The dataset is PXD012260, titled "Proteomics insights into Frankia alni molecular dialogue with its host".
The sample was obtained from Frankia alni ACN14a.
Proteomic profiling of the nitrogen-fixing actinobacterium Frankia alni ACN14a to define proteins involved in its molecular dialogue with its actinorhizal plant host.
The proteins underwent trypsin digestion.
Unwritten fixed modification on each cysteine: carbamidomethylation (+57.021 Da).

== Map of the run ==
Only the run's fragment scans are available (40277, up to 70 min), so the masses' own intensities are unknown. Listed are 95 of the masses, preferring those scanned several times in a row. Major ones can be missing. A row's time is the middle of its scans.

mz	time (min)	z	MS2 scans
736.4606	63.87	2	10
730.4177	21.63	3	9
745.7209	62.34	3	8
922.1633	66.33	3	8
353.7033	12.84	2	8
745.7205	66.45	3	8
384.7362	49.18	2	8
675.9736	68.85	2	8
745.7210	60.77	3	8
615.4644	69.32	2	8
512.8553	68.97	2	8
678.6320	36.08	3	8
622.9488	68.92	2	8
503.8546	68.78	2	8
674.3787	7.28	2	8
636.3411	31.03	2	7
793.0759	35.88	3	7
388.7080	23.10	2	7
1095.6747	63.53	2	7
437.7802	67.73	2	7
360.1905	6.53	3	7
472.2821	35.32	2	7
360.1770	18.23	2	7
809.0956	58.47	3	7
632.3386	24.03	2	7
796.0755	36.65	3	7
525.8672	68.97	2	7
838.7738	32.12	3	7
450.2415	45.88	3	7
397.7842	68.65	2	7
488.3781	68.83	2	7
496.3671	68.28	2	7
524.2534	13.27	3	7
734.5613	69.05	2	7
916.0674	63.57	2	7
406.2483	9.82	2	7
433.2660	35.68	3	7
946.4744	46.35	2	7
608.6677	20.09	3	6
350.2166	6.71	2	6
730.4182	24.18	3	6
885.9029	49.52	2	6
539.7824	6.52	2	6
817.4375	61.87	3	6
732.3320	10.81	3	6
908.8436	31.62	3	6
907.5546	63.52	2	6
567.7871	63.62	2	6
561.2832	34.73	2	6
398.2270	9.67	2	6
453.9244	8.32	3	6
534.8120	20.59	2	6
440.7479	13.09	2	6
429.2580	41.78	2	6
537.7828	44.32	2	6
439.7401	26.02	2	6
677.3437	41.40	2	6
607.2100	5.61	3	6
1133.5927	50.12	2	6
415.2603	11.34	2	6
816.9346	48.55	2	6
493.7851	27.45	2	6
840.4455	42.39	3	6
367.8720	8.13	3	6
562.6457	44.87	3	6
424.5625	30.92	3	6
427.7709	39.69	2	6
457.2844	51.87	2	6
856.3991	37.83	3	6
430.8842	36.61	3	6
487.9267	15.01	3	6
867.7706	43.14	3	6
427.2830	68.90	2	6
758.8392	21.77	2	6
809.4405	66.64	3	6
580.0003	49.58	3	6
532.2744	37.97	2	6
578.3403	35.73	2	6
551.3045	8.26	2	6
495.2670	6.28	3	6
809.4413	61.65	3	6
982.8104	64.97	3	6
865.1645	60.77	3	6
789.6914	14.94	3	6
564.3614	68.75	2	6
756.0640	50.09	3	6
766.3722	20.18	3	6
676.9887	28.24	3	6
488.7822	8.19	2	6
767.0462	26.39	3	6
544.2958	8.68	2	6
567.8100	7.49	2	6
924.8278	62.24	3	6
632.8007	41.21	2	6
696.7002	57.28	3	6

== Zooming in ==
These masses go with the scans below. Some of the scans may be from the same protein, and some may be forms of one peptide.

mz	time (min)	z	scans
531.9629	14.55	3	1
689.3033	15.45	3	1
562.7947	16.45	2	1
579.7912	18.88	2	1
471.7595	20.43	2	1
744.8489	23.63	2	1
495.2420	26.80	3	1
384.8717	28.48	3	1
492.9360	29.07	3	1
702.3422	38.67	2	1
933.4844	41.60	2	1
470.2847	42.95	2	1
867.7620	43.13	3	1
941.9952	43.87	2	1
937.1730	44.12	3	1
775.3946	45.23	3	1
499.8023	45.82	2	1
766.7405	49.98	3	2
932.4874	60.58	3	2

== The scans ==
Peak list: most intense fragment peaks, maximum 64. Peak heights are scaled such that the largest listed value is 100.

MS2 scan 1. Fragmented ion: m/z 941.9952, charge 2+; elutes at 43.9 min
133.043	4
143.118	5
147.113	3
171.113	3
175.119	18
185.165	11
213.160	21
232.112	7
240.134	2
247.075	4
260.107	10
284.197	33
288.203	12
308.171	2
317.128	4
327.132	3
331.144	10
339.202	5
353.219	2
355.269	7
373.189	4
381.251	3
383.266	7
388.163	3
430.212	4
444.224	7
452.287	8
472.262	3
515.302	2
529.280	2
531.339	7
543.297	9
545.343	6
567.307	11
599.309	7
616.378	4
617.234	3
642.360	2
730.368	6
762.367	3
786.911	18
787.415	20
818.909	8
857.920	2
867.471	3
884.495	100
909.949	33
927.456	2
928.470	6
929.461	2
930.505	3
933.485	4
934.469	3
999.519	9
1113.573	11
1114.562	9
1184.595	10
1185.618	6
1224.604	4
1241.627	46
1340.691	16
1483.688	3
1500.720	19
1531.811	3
What each peak is: y(1) = 175.119 | y(2) = 288.203 | y(5) = 545.343 | y(6) = 616.378 | y(9) = 884.495 | y(10) = 999.519 | y(11) = 1113.573 | y(12) = 1184.595 | y(13) = 1241.627 | y(14) = 1340.691 | y(15) = 1500.720 | b(2) = 213.160 | b(3) = 284.197 | b(4) = 383.266 | b(5) = 543.297 | b(6) = 642.360 | y(9)-NH3 = 867.471 | y(13)-NH3 = 1224.604 | y(15)-NH3 = 1483.688 | a(2) = 185.165 | a(4) = 355.269 | a(5) = 515.302 | parent-NH3++ = 933.485 | VA-CO internal = 143.118 | VA internal = 171.113 | VC-CO internal = 232.112 | VC internal = 260.107 | CVG internal = 317.128 | NDP internal = 327.132 | AVC internal = 331.144 | CVGA internal = 388.163 | VAVC internal = 430.212 | C(cam) immonium = 133.043
Candidate sequences: {"LVAVCVGANDPGNAGTVIR": "99%"}

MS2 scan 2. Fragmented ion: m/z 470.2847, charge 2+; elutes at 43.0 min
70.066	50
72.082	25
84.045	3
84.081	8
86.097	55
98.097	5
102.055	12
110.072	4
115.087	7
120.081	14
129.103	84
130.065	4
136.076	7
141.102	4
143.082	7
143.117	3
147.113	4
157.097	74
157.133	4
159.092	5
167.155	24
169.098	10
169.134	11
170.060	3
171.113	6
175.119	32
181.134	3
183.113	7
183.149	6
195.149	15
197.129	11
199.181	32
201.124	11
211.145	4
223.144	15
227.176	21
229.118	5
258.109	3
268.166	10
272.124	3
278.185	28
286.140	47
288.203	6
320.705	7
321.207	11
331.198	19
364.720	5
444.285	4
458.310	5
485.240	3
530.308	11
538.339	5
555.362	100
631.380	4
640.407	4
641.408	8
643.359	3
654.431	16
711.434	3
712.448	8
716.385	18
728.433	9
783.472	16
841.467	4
What each peak is: y(1) = 175.119 | y(2) = 288.203 | y(4) = 458.310 | y(5) = 555.362 | y(5)++ = 278.185 | y(6) = 654.431 | y(7) = 783.472 | b(2) = 157.097 | b(3) = 286.140 | y(5)-NH3 = 538.339 | a(2) = 129.103 | PA-CO internal = 141.102 | AV-CO internal = 143.117 | PA internal = 169.098 | VP-CO internal = 169.134 | AV internal = 171.113 | VP internal = 197.129 | VE-CO internal = 201.124 | VE internal = 229.118 | VPA internal = 268.166 | P immonium = 70.066 | V immonium = 72.082 | E-H2O immonium = 84.045 | L/I immonium = 86.097 | E immonium = 102.055
Candidate sequences: {"GVEVPAVLR": "99%"}

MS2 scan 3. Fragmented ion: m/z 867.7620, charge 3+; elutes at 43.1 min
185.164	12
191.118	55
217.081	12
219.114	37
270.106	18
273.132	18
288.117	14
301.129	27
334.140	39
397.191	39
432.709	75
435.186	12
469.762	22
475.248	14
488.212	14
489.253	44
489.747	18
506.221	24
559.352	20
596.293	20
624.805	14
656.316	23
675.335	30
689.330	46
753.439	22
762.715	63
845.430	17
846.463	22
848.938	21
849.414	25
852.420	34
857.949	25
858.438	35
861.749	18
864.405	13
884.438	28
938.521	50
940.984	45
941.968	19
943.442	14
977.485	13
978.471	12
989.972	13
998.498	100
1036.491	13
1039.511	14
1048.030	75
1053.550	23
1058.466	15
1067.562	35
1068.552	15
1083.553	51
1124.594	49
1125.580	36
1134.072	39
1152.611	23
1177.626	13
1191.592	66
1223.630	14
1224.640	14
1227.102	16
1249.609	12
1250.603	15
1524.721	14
What each peak is: y(5) = 559.352 | y(7) = 753.439 | y(9) = 938.521 | y(9)++ = 469.762 | y(10) = 1053.550 | y(11) = 1152.611 | y(16)++ = 848.938 | y(17)++ = 884.438 | y(18)++ = 940.984 | y(19)++ = 998.498 | y(20)++ = 1048.030 | y(21)++ = 1083.553 | y(22)++ = 1134.072 | y(23)++ = 1191.592 | y(24)++ = 1227.102 | b(2) = 219.114 | b(3) = 334.140 | b(4) = 435.186 | b(5) = 506.221 | y(12)-H2O = 1249.609 | y(12)-NH3 = 1250.603 | y(19)-NH3++ = 989.972 | y(20)-NH3++ = 1039.511 | y(22)-NH3++ = 1125.580 | b(5)-H2O = 488.212 | b(10)-H2O = 943.442 | a(2) = 191.118 | parent-NH3+++ = 861.749 | DT internal = 217.081 | ADT-H2O internal = 270.106 | ADT internal = 288.117
Candidate sequences: {"FADTAVDLAGRTDDVDGQGHALLSR as its M+1 isotope": "99%"}

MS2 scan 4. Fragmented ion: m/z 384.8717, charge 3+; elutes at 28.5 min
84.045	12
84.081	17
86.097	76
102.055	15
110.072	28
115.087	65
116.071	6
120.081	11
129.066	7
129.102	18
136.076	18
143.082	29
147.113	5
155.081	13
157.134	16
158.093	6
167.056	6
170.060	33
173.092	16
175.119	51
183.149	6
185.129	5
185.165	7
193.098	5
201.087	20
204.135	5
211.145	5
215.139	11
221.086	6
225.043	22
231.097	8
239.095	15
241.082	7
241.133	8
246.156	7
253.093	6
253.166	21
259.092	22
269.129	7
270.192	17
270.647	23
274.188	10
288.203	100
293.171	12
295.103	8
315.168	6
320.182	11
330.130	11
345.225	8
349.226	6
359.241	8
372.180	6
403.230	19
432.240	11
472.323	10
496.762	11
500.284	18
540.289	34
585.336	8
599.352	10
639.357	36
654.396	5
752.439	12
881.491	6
What each peak is: y(1) = 175.119 | y(2) = 288.203 | y(3) = 403.230 | y(4) = 540.289 | y(4)++ = 270.647 | y(5) = 639.357 | y(5)++ = 320.182 | y(6) = 752.439 | y(7) = 881.491 | b(2) = 143.082 | y(1)-NH3 = 158.093 | y(2)-H2O = 270.192 | y(7)-H2O++ = 432.240 | y(8)-H2O++ = 496.762 | a(2) = 115.087 | AE-CO internal = 173.092 | AE internal = 201.087 | EE-CO internal = 231.097 | EE-H2O internal = 241.082 | HD internal = 253.093 | EE internal = 259.092 | AEE internal = 330.130 | E-H2O immonium = 84.045 | L/I immonium = 86.097 | E immonium = 102.055 | H immonium = 110.072
Candidate sequences: {"AAEEIVHDLR": "99%"}

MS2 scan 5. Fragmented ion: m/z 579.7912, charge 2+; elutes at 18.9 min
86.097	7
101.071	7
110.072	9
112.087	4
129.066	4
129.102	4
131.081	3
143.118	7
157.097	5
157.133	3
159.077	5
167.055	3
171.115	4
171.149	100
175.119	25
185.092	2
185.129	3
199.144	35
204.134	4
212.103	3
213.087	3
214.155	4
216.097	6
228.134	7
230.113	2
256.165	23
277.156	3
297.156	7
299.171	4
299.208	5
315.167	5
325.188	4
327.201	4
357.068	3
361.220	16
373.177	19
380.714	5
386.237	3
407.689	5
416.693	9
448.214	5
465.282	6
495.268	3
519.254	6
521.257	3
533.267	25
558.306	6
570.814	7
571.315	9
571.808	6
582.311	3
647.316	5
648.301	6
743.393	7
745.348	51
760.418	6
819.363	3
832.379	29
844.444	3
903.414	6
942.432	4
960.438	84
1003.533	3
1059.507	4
What each peak is: y(1) = 175.119 | y(3) = 361.220 | y(5) = 533.267 | y(6) = 648.301 | y(7) = 745.348 | y(7)++ = 373.177 | y(8) = 832.379 | y(8)++ = 416.693 | y(9) = 903.414 | y(10) = 960.438 | y(11) = 1059.507 | b(2) = 199.144 | b(3) = 256.165 | b(4) = 327.201 | y(8)-H2O++ = 407.689 | y(10)-H2O = 942.432 | a(2) = 171.149 | a(4) = 299.208 | GA-CO internal = 101.071 | GA internal = 129.066 | VG-CO internal = 129.102 | AS-CO internal = 131.081 | VG internal = 157.097 | AS internal = 159.077 | SP internal = 185.092 | PD internal = 213.087 | GAS internal = 216.097 | VGA internal = 228.134 | VGAS internal = 315.167 | R-NH3 immonium = 112.087
Candidate sequences: {"VVGASPDGDSVR": "99%"}

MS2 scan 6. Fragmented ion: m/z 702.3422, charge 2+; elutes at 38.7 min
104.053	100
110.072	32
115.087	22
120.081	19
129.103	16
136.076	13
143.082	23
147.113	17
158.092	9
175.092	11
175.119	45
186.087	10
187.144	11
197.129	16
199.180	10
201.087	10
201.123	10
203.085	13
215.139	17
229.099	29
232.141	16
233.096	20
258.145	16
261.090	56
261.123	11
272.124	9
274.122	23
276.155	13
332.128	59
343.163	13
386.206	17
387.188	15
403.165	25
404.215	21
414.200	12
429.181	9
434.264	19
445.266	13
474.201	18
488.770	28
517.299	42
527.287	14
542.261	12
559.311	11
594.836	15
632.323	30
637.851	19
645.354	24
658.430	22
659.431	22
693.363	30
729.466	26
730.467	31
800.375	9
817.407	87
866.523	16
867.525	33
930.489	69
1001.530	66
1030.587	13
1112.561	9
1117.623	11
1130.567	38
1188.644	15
What each peak is: y(1) = 147.113 | y(2) = 276.155 | y(3) = 404.215 | y(4) = 517.299 | y(5) = 632.323 | y(7) = 817.407 | y(8) = 930.489 | y(9) = 1001.530 | y(10) = 1130.567 | b(2) = 143.082 | b(3) = 274.122 | b(4) = 403.165 | b(5) = 474.201 | y(1)-H2O = 129.103 | y(2)-H2O = 258.145 | y(3)-H2O = 386.206 | y(3)-NH3 = 387.188 | y(7)-NH3 = 800.375 | y(10)-H2O = 1112.561 | a(2) = 115.087 | NA-CO internal = 158.092 | AM-CO internal = 175.092 | NA internal = 186.087 | EA internal = 201.087 | AM internal = 203.085 | ME-CO internal = 233.096 | ME internal = 261.090 | AME internal = 332.128 | LNAD internal = 414.200 | M immonium = 104.053
Candidate sequences: {"AAMEALNADLQEK": "99%"}

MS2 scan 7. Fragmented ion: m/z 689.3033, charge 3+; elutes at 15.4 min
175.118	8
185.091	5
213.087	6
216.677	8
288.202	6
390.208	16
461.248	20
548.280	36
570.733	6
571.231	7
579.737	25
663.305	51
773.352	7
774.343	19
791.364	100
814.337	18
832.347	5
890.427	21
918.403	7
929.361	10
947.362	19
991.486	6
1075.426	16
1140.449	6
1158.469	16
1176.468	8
What each peak is: y(4) = 390.208 | y(5) = 461.248 | y(6) = 548.280 | y(7) = 663.305 | y(8) = 791.364 | y(9) = 890.427 | y(10) = 991.486 | y(18)++ = 918.403 | b(8) = 832.347 | b(9) = 947.362 | b(10) = 1075.426 | b(11) = 1176.468 | y(8)-H2O = 773.352 | y(8)-NH3 = 774.343 | b(2)-H2O = 213.087 | b(8)-H2O = 814.337 | b(9)-H2O = 929.361 | b(11)-H2O = 1158.469 | b(11)-H2O++ = 579.737
Candidate sequences: {"ETGDRDSADQTVQDSAGARS": "99%"}

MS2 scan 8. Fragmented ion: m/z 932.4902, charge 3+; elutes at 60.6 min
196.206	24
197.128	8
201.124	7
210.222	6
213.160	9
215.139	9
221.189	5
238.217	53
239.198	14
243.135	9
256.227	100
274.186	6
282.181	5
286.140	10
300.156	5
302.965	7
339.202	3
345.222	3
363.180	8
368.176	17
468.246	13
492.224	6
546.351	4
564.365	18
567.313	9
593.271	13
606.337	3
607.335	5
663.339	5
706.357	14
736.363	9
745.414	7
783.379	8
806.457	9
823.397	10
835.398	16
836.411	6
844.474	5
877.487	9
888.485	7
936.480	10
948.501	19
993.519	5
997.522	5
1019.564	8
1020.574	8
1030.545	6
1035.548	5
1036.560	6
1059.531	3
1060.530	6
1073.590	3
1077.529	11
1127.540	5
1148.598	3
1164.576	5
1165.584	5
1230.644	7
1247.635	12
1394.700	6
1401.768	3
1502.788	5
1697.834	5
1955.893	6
What each peak is: y(2) = 274.186 | y(5) = 606.337 | y(7) = 806.457 | y(8) = 877.487 | y(10) = 1019.564 | y(11) = 1148.598 | b(2) = 213.160 | b(6) = 663.339 | b(10) = 1059.531 | y(23)-NH3++ = 1165.584 | y(5) isotope = 607.335 | y(10) isotope = 1020.574 | b(10) isotope = 1060.530
Candidate sequences: {"VLFSTDPEGLVATTLTEAAASLANFVR as its M+2 isotope": "85%"}

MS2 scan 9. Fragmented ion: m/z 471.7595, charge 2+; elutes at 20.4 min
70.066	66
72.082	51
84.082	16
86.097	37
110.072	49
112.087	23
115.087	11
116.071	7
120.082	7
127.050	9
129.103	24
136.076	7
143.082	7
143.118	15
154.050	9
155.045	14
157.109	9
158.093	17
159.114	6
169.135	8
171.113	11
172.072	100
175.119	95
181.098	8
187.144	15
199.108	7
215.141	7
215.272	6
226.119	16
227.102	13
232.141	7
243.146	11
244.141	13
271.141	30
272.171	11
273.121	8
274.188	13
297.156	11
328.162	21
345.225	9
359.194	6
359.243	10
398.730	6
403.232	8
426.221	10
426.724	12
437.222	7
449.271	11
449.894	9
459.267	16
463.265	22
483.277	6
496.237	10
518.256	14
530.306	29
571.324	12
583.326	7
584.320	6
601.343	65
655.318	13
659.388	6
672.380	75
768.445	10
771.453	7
What each peak is: y(1) = 175.119 | y(2) = 232.141 | y(3) = 345.225 | y(4) = 459.267 | y(5) = 530.306 | y(6) = 601.343 | y(7) = 672.380 | y(8) = 771.453 | b(2) = 172.072 | b(3) = 271.141 | y(1)-H2O = 157.109 | y(1)-NH3 = 158.093 | y(6)-NH3 = 584.320 | b(2)-NH3 = 155.045 | a(3) = 243.146 | AA-CO internal = 115.087 | AA internal = 143.082 | VA-CO internal = 143.118 | VA internal = 171.113 | AAAN internal = 328.162 | V immonium = 72.082 | L/I immonium = 86.097 | R-NH3 immonium = 112.087
Candidate sequences: {"GNVAAANLGR": "99%"}

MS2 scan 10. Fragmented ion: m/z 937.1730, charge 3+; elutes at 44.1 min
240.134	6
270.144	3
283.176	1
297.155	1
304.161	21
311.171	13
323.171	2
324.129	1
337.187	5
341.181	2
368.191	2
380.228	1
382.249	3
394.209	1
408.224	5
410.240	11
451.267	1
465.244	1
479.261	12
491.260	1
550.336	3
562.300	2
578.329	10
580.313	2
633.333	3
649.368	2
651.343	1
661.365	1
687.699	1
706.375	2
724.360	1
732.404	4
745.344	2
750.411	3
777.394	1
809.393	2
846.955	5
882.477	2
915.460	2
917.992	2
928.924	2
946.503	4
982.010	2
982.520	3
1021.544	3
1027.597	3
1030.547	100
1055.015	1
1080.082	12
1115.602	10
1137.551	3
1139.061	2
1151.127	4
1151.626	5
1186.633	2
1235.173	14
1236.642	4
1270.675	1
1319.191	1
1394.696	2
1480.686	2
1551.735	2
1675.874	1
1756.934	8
What each peak is: y(2) = 304.161 | y(7) = 745.344 | y(14)++ = 706.375 | y(17)++ = 846.955 | y(18)++ = 882.477 | y(19)++ = 917.992 | y(20)++ = 946.503 | y(21)++ = 982.010 | y(22)++ = 1030.547 | y(23)++ = 1080.082 | y(24)++ = 1115.602 | y(25)++ = 1151.127 | y(26)++ = 1186.633 | y(27)++ = 1235.173 | y(28)++ = 1270.675 | y(29)++ = 1319.191 | b(3) = 270.144 | b(4) = 341.181 | b(7) = 580.313 | b(8) = 651.343 | b(9) = 750.411 | y(14)-NH3 = 1394.696 | y(17)-NH3 = 1675.874 | y(22)-H2O++ = 1021.544 | b(4)-H2O = 323.171 | b(6)-H2O = 491.260 | b(7)-H2O = 562.300 | b(8)-H2O = 633.333 | b(9)-H2O = 732.404 | b(27)-H2O++ = 1151.626 | APA internal = 240.134 | PAGA internal = 297.155 | APAA internal = 311.171 | APAP internal = 337.187 | PAGAA internal = 368.191 | PAPAA internal = 408.224 | PAAAV internal = 410.240 | PAGAAP internal = 465.244 | PAPAAA internal = 479.261 | y(21)++ isotope = 982.520
Candidate sequences: {"TAPAPAAAVPAGAAPLAPVAAATRPTGADER": "99%"}

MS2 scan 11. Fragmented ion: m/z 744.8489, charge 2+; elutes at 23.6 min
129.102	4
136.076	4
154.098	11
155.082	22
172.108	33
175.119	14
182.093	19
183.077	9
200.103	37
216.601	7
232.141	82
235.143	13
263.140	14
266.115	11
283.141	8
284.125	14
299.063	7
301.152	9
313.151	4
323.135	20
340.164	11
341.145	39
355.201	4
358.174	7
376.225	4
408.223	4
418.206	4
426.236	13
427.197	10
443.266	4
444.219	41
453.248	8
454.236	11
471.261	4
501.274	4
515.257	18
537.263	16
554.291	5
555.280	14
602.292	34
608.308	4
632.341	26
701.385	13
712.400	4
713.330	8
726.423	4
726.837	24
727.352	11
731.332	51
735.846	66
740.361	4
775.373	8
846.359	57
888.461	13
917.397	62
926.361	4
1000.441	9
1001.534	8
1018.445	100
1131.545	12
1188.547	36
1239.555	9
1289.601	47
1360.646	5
What each peak is: y(1) = 175.119 | y(2) = 232.141 | y(4) = 444.219 | y(5) = 515.257 | y(6) = 602.292 | y(7) = 731.332 | y(8) = 846.359 | y(9) = 917.397 | y(10) = 1018.445 | y(12) = 1188.547 | y(13) = 1289.601 | y(14) = 1360.646 | b(2) = 200.103 | b(3) = 301.152 | b(4) = 358.174 | b(5) = 471.261 | y(4)-NH3 = 427.197 | y(7)-H2O = 713.330 | y(10)-H2O = 1000.441 | b(2)-H2O = 182.093 | b(2)-NH3 = 183.077 | b(3)-H2O = 283.141 | b(3)-NH3 = 284.125 | b(4)-H2O = 340.164 | b(4)-NH3 = 341.145 | b(5)-H2O = 453.248 | b(5)-NH3 = 454.236 | b(6)-H2O = 554.291 | b(6)-NH3 = 555.280 | b(8)-H2O = 740.361 | b(13)-H2O = 1239.555 | a(2) = 172.108 | parent-H2O++ = 735.846
Candidate sequences: {"QATGLTADESAPDGR": "99%"}

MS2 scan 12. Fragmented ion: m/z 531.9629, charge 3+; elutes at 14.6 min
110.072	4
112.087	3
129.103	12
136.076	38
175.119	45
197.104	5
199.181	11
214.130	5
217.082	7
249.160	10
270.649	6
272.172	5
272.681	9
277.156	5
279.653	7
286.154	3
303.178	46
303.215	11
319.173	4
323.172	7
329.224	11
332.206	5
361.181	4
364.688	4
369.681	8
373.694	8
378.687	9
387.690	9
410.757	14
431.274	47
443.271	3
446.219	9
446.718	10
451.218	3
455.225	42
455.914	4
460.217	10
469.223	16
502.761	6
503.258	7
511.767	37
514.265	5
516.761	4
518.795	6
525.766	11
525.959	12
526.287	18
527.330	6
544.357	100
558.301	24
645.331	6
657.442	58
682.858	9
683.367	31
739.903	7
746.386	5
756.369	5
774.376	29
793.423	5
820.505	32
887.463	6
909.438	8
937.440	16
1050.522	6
What each peak is: no assignments
Candidate sequences: unassigned

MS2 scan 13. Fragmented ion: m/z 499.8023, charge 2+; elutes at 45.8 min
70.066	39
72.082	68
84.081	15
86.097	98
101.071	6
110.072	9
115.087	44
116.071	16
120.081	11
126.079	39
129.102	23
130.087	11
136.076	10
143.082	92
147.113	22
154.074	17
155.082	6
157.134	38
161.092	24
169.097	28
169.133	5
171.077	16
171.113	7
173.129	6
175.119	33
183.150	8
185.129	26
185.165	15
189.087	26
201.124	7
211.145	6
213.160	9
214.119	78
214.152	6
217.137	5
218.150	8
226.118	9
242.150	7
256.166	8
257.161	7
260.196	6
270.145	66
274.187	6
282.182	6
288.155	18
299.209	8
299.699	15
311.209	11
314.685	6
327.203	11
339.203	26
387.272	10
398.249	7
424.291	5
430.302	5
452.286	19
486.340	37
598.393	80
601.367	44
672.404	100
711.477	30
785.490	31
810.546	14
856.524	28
What each peak is: y(1) = 175.119 | y(2) = 274.187 | y(3) = 387.272 | y(4) = 486.340 | y(5) = 601.367 | y(6) = 672.404 | y(7) = 785.490 | y(8) = 856.524 | b(2) = 143.082 | b(3) = 214.119 | b(4) = 327.203 | y(2)-NH3 = 257.161 | a(2) = 115.087 | a(4) = 299.209 | AL-CO internal = 157.134 | AL internal = 185.129 | VL-CO internal = 185.165 | VL internal = 213.160 | AAL internal = 256.166 | V immonium = 72.082 | L/I immonium = 86.097
Candidate sequences: {"AAALADVLVR": "99%"}

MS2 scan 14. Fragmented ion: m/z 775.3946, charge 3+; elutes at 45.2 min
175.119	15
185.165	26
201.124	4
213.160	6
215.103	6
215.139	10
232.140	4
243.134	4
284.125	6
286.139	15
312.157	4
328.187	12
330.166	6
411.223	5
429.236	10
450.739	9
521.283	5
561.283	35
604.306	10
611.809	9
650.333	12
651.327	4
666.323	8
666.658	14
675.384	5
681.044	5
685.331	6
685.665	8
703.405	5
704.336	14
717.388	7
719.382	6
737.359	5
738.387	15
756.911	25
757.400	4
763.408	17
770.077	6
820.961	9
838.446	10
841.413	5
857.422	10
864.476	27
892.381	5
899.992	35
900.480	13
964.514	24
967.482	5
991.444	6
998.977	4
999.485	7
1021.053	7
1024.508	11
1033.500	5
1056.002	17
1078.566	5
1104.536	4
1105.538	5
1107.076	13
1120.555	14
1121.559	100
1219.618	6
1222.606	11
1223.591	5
What each peak is: y(1) = 175.119 | y(4) = 521.283 | y(5) = 650.333 | y(6) = 763.408 | y(7) = 900.480 | y(7)++ = 450.739 | y(9) = 1120.555 | y(10) = 1219.618 | y(14)++ = 857.422 | y(17)++ = 998.977 | y(18)+++ = 685.331 | y(19)++ = 1056.002 | y(19)+++ = 704.336 | y(20)++ = 1105.538 | y(20)+++ = 737.359 | b(2) = 213.160 | b(10) = 991.444 | b(11) = 1104.536 | a(2) = 185.165 | PGE internal = 284.125 | y(18)+++ isotope = 685.665 | y(17)++ isotope = 999.485 | y(9) isotope = 1121.559
Candidate sequences: {"LVGGPGEHDELVGYHLEQAFR as its M+1 isotope": "90%"}

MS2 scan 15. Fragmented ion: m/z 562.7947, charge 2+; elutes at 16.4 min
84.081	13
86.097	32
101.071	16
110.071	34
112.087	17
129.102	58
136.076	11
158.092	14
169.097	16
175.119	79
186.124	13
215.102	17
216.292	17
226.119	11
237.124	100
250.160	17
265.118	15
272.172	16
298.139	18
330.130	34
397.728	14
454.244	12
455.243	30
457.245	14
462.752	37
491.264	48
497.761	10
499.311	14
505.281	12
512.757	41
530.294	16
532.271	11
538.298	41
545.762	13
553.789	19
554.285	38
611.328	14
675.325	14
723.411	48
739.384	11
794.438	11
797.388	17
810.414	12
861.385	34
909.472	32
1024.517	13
What each peak is: y(1) = 175.119 | y(4) = 538.298 | y(6) = 723.411 | y(7)++ = 397.728 | y(8) = 909.472 | y(8)++ = 455.243 | y(9)++ = 512.757 | b(2) = 215.102 | b(3) = 330.130 | y(1)-NH3 = 158.092 | K-NH3 immonium = 84.081 | R-NH3 immonium = 112.087 | Y immonium = 136.076
Candidate sequences: {"VDDAGKYVTR as its M+1 isotope": "99%"}

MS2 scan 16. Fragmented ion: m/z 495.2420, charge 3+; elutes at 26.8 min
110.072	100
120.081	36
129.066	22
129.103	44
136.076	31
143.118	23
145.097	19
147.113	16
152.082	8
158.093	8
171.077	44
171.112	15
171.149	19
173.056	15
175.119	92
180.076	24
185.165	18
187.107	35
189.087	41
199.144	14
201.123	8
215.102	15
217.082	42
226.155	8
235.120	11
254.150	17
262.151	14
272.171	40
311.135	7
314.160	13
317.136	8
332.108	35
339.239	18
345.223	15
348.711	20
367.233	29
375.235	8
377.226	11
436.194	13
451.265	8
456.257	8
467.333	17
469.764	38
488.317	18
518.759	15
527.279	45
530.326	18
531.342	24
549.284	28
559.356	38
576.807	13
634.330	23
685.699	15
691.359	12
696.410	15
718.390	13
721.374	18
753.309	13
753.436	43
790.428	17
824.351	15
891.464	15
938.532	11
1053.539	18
What each peak is: y(1) = 175.119 | y(2) = 262.151 | y(3) = 375.235 | y(4) = 488.317 | y(5) = 559.356 | y(6) = 696.410 | y(6)++ = 348.711 | y(7) = 753.436 | y(7)++ = 377.226 | y(9) = 938.532 | y(9)++ = 469.764 | y(10) = 1053.539 | y(10)++ = 527.279 | y(11)++ = 576.807 | y(12)++ = 634.330 | b(2) = 217.082 | b(3) = 332.108 | y(1)-NH3 = 158.093 | y(10)-NH3++ = 518.759 | a(2) = 189.087 | DG internal = 173.056 | DV-CO internal = 187.107 | LS internal = 201.123 | DV internal = 215.102 | H immonium = 110.072
Candidate sequences: {"TDDVDGQGHALLSR": "99%"}

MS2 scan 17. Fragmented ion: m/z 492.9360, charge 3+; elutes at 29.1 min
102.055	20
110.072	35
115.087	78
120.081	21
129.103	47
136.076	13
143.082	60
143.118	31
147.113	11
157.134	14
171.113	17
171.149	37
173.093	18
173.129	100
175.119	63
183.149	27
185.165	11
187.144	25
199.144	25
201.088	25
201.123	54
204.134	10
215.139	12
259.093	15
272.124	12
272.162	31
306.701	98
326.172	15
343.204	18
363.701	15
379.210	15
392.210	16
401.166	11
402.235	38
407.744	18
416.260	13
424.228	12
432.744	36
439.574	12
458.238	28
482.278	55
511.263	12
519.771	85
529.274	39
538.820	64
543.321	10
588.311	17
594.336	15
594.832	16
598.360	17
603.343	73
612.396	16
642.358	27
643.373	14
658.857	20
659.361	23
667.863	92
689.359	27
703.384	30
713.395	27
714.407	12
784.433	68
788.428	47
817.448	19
Compared with scan 4, this peptide measures about 324.19 Da heavier. The peaks in common include scan 4's b(2) and y(1). Shifted by that mass, divided by the ion's charge: scan 4's y(2) to 612.396 (y(5) here), y(4)++ to 432.744 (y(7)++ here), y(5)++ to 482.278 (y(8)++ here).
What each peak is: y(1) = 175.119 | y(5) = 612.396 | y(5)++ = 306.701 | y(7)++ = 432.744 | y(8)++ = 482.278 | y(9)++ = 538.820 | y(10)++ = 603.343 | y(11)++ = 667.863 | y(12)++ = 703.384 | b(2) = 143.082 | b(3) = 272.124 | b(4) = 401.166 | y(7)-NH3++ = 424.228 | y(10)-H2O++ = 594.336 | y(10)-NH3++ = 594.832 | y(11)-H2O++ = 658.857 | a(2) = 115.087 | AE-CO internal = 173.093 | AE internal = 201.088 | EE internal = 259.093 | E immonium = 102.055 | H immonium = 110.072 | y(11)-H2O++ isotope = 659.361
Candidate sequences: {"AAEEIVHDLRAPR": "99%"}
Probably mixed in: SIAAIAPGER, charge 2, m/z 492.78; its peaks: b(2) = 201.123 | b(3) = 272.162 | y(4) = 458.238 | y(5) = 529.274 | y(6) = 642.358 | y(7) = 713.395 | y(8) = 784.433

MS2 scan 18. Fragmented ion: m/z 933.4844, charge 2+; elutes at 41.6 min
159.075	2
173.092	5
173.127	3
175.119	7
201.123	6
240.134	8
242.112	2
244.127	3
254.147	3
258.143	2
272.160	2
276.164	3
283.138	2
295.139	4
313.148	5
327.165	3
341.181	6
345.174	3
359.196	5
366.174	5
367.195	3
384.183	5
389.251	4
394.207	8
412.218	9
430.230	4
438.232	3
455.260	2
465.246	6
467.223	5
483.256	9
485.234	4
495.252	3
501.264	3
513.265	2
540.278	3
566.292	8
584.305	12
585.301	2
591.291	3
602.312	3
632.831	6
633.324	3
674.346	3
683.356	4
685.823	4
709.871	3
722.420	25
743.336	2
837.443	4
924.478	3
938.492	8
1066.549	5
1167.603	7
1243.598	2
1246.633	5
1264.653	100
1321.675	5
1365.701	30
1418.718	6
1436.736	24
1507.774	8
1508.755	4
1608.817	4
What each peak is: y(1) = 175.119 | y(2) = 276.164 | y(3) = 389.251 | y(6) = 722.420 | y(7) = 837.443 | y(8) = 938.492 | y(9) = 1066.549 | y(10) = 1167.603 | y(10)++ = 584.305 | y(11) = 1264.653 | y(11)++ = 632.831 | y(12) = 1365.701 | y(12)++ = 683.356 | y(13) = 1436.736 | y(14) = 1507.774 | y(15) = 1608.817 | b(2) = 159.075 | b(3) = 258.143 | b(4) = 359.196 | b(5) = 430.230 | b(6) = 501.264 | b(7) = 602.312 | y(11)-H2O = 1246.633 | y(12)-H2O++ = 674.346 | y(13)-H2O = 1418.718 | y(13)-H2O++ = 709.871 | b(3)-H2O = 240.134 | b(4)-H2O = 341.181 | b(5)-H2O = 412.218 | b(6)-H2O = 483.256 | parent-H2O++ = 924.478 | TA internal = 173.092 | TV-CO internal = 173.127 | TV internal = 201.123 | TAA internal = 244.127 | VTA internal = 272.160 | PTQ internal = 327.165 | TAAT internal = 345.174
Candidate sequences: {"GTVTAATPTQTDGYILTR": "99%"}

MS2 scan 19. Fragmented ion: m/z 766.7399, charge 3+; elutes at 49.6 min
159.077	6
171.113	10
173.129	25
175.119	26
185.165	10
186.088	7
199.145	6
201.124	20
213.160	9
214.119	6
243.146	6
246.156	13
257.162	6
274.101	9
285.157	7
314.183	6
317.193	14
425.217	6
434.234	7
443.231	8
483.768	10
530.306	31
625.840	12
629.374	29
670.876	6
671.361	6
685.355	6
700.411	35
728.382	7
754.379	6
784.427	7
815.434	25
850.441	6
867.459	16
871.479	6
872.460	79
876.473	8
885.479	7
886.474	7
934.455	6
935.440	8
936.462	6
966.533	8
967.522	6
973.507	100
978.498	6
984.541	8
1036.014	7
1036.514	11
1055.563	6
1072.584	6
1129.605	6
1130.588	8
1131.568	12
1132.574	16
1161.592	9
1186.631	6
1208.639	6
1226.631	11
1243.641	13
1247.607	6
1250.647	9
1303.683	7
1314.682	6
What each peak is: y(1) = 175.119 | y(2) = 246.156 | y(3) = 317.193 | y(5) = 530.306 | y(6) = 629.374 | y(7) = 700.411 | y(8) = 815.434 | y(9) = 872.460 | y(10) = 973.507 | y(11) = 1072.584 | y(12) = 1129.605 | y(13) = 1186.631 | y(14) = 1243.641 | y(15) = 1314.682 | b(2) = 171.113 | b(7) = 685.355 | b(8) = 784.427 | b(9) = 885.479 | b(10) = 984.541 | b(11) = 1055.563 | b(14) = 1226.631 | b(9)-H2O = 867.459 | b(10)-H2O = 966.533 | b(10)-NH3 = 967.522 | b(14)-H2O = 1208.639 | TG internal = 159.077 | VT-CO internal = 173.129 | AGG internal = 186.088 | VT internal = 201.124 | VN internal = 214.119 | GIN internal = 285.157
Candidate sequences: {"IGINTGEVTVAGGGVTGDAVNVAAR": "99%"}

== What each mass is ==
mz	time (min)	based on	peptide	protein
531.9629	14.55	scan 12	no label	-
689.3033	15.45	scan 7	ETGDRDSADQTVQDSAGARS	Lipopolysaccharide assembly protein A domain-containing protein (Q0RBJ0)
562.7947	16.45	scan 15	VDDAGKYVTR as its M+1 isotope	Adenylate cyclase (Q0RUJ9)
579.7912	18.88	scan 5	VVGASPDGDSVR	TNase-like domain-containing protein (Q0RJK5)
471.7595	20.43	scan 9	GNVAAANLGR	Adenylate cyclase (Q0RUJ9)
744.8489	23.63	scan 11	QATGLTADESAPDGR	Adenylate cyclase (Q0RUJ9)
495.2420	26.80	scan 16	TDDVDGQGHALLSR	Adenylate cyclase (Q0RUJ9)
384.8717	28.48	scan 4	AAEEIVHDLR	Adenylate cyclase (Q0RUJ9)
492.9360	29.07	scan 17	AAEEIVHDLRAPR	Adenylate cyclase (Q0RUJ9)
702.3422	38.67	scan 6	AAMEALNADLQEK	Adenylate cyclase (Q0RUJ9)
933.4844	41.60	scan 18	GTVTAATPTQTDGYILTR	TNase-like domain-containing protein (Q0RJK5)
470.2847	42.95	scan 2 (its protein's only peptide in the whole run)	GVEVPAVLR	trmD (rests on one peptide)
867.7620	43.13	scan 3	FADTAVDLAGRTDDVDGQGHALLSR as its M+1 isotope	Adenylate cyclase (Q0RUJ9)
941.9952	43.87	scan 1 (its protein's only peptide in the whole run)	LVAVCVGANDPGNAGTVIR	23S RRNA methylase (Q0RFA1) (rests on one peptide)
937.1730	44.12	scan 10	TAPAPAAAVPAGAAPLAPVAAATRPTGADER	Lipopolysaccharide assembly protein A domain-containing protein (Q0RBJ0)
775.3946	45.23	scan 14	LVGGPGEHDELVGYHLEQAFR as its M+1 isotope	Adenylate cyclase (Q0RUJ9)
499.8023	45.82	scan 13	AAALADVLVR	Adenylate cyclase (Q0RUJ9)
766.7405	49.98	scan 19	IGINTGEVTVAGGGVTGDAVNVAAR	Adenylate cyclase (Q0RUJ9)
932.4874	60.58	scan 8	VLFSTDPEGLVATTLTEAAASLANFVR as its M+2 isotope	Adenylate cyclase (Q0RUJ9)

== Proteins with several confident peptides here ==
- Scans 3, 4, 6, 8, 9, 11, 13, 14, 15, 16, 17 and 19: 12 peptides of Adenylate cyclase (FRAAL0057, Q0RUJ9). These scans cover residues 113-125, 134-158, 303-317, 611-631, 737-763, 875-887, 934-943, 947-956, 992-1016 and 1044-1053 of its 1067 residues.
- Scans 5 and 18: 2 peptides of TNase-like domain-containing protein (FRAAL3664, Q0RJK5). These scans cover residues 15-26 and 101-118 of its 298 residues.
- Scans 7 and 10: 2 peptides of Lipopolysaccharide assembly protein A domain-containing protein (FRAAL6572, Q0RBJ0). These scans cover residues 81-111 and 267-286 of its 286 residues.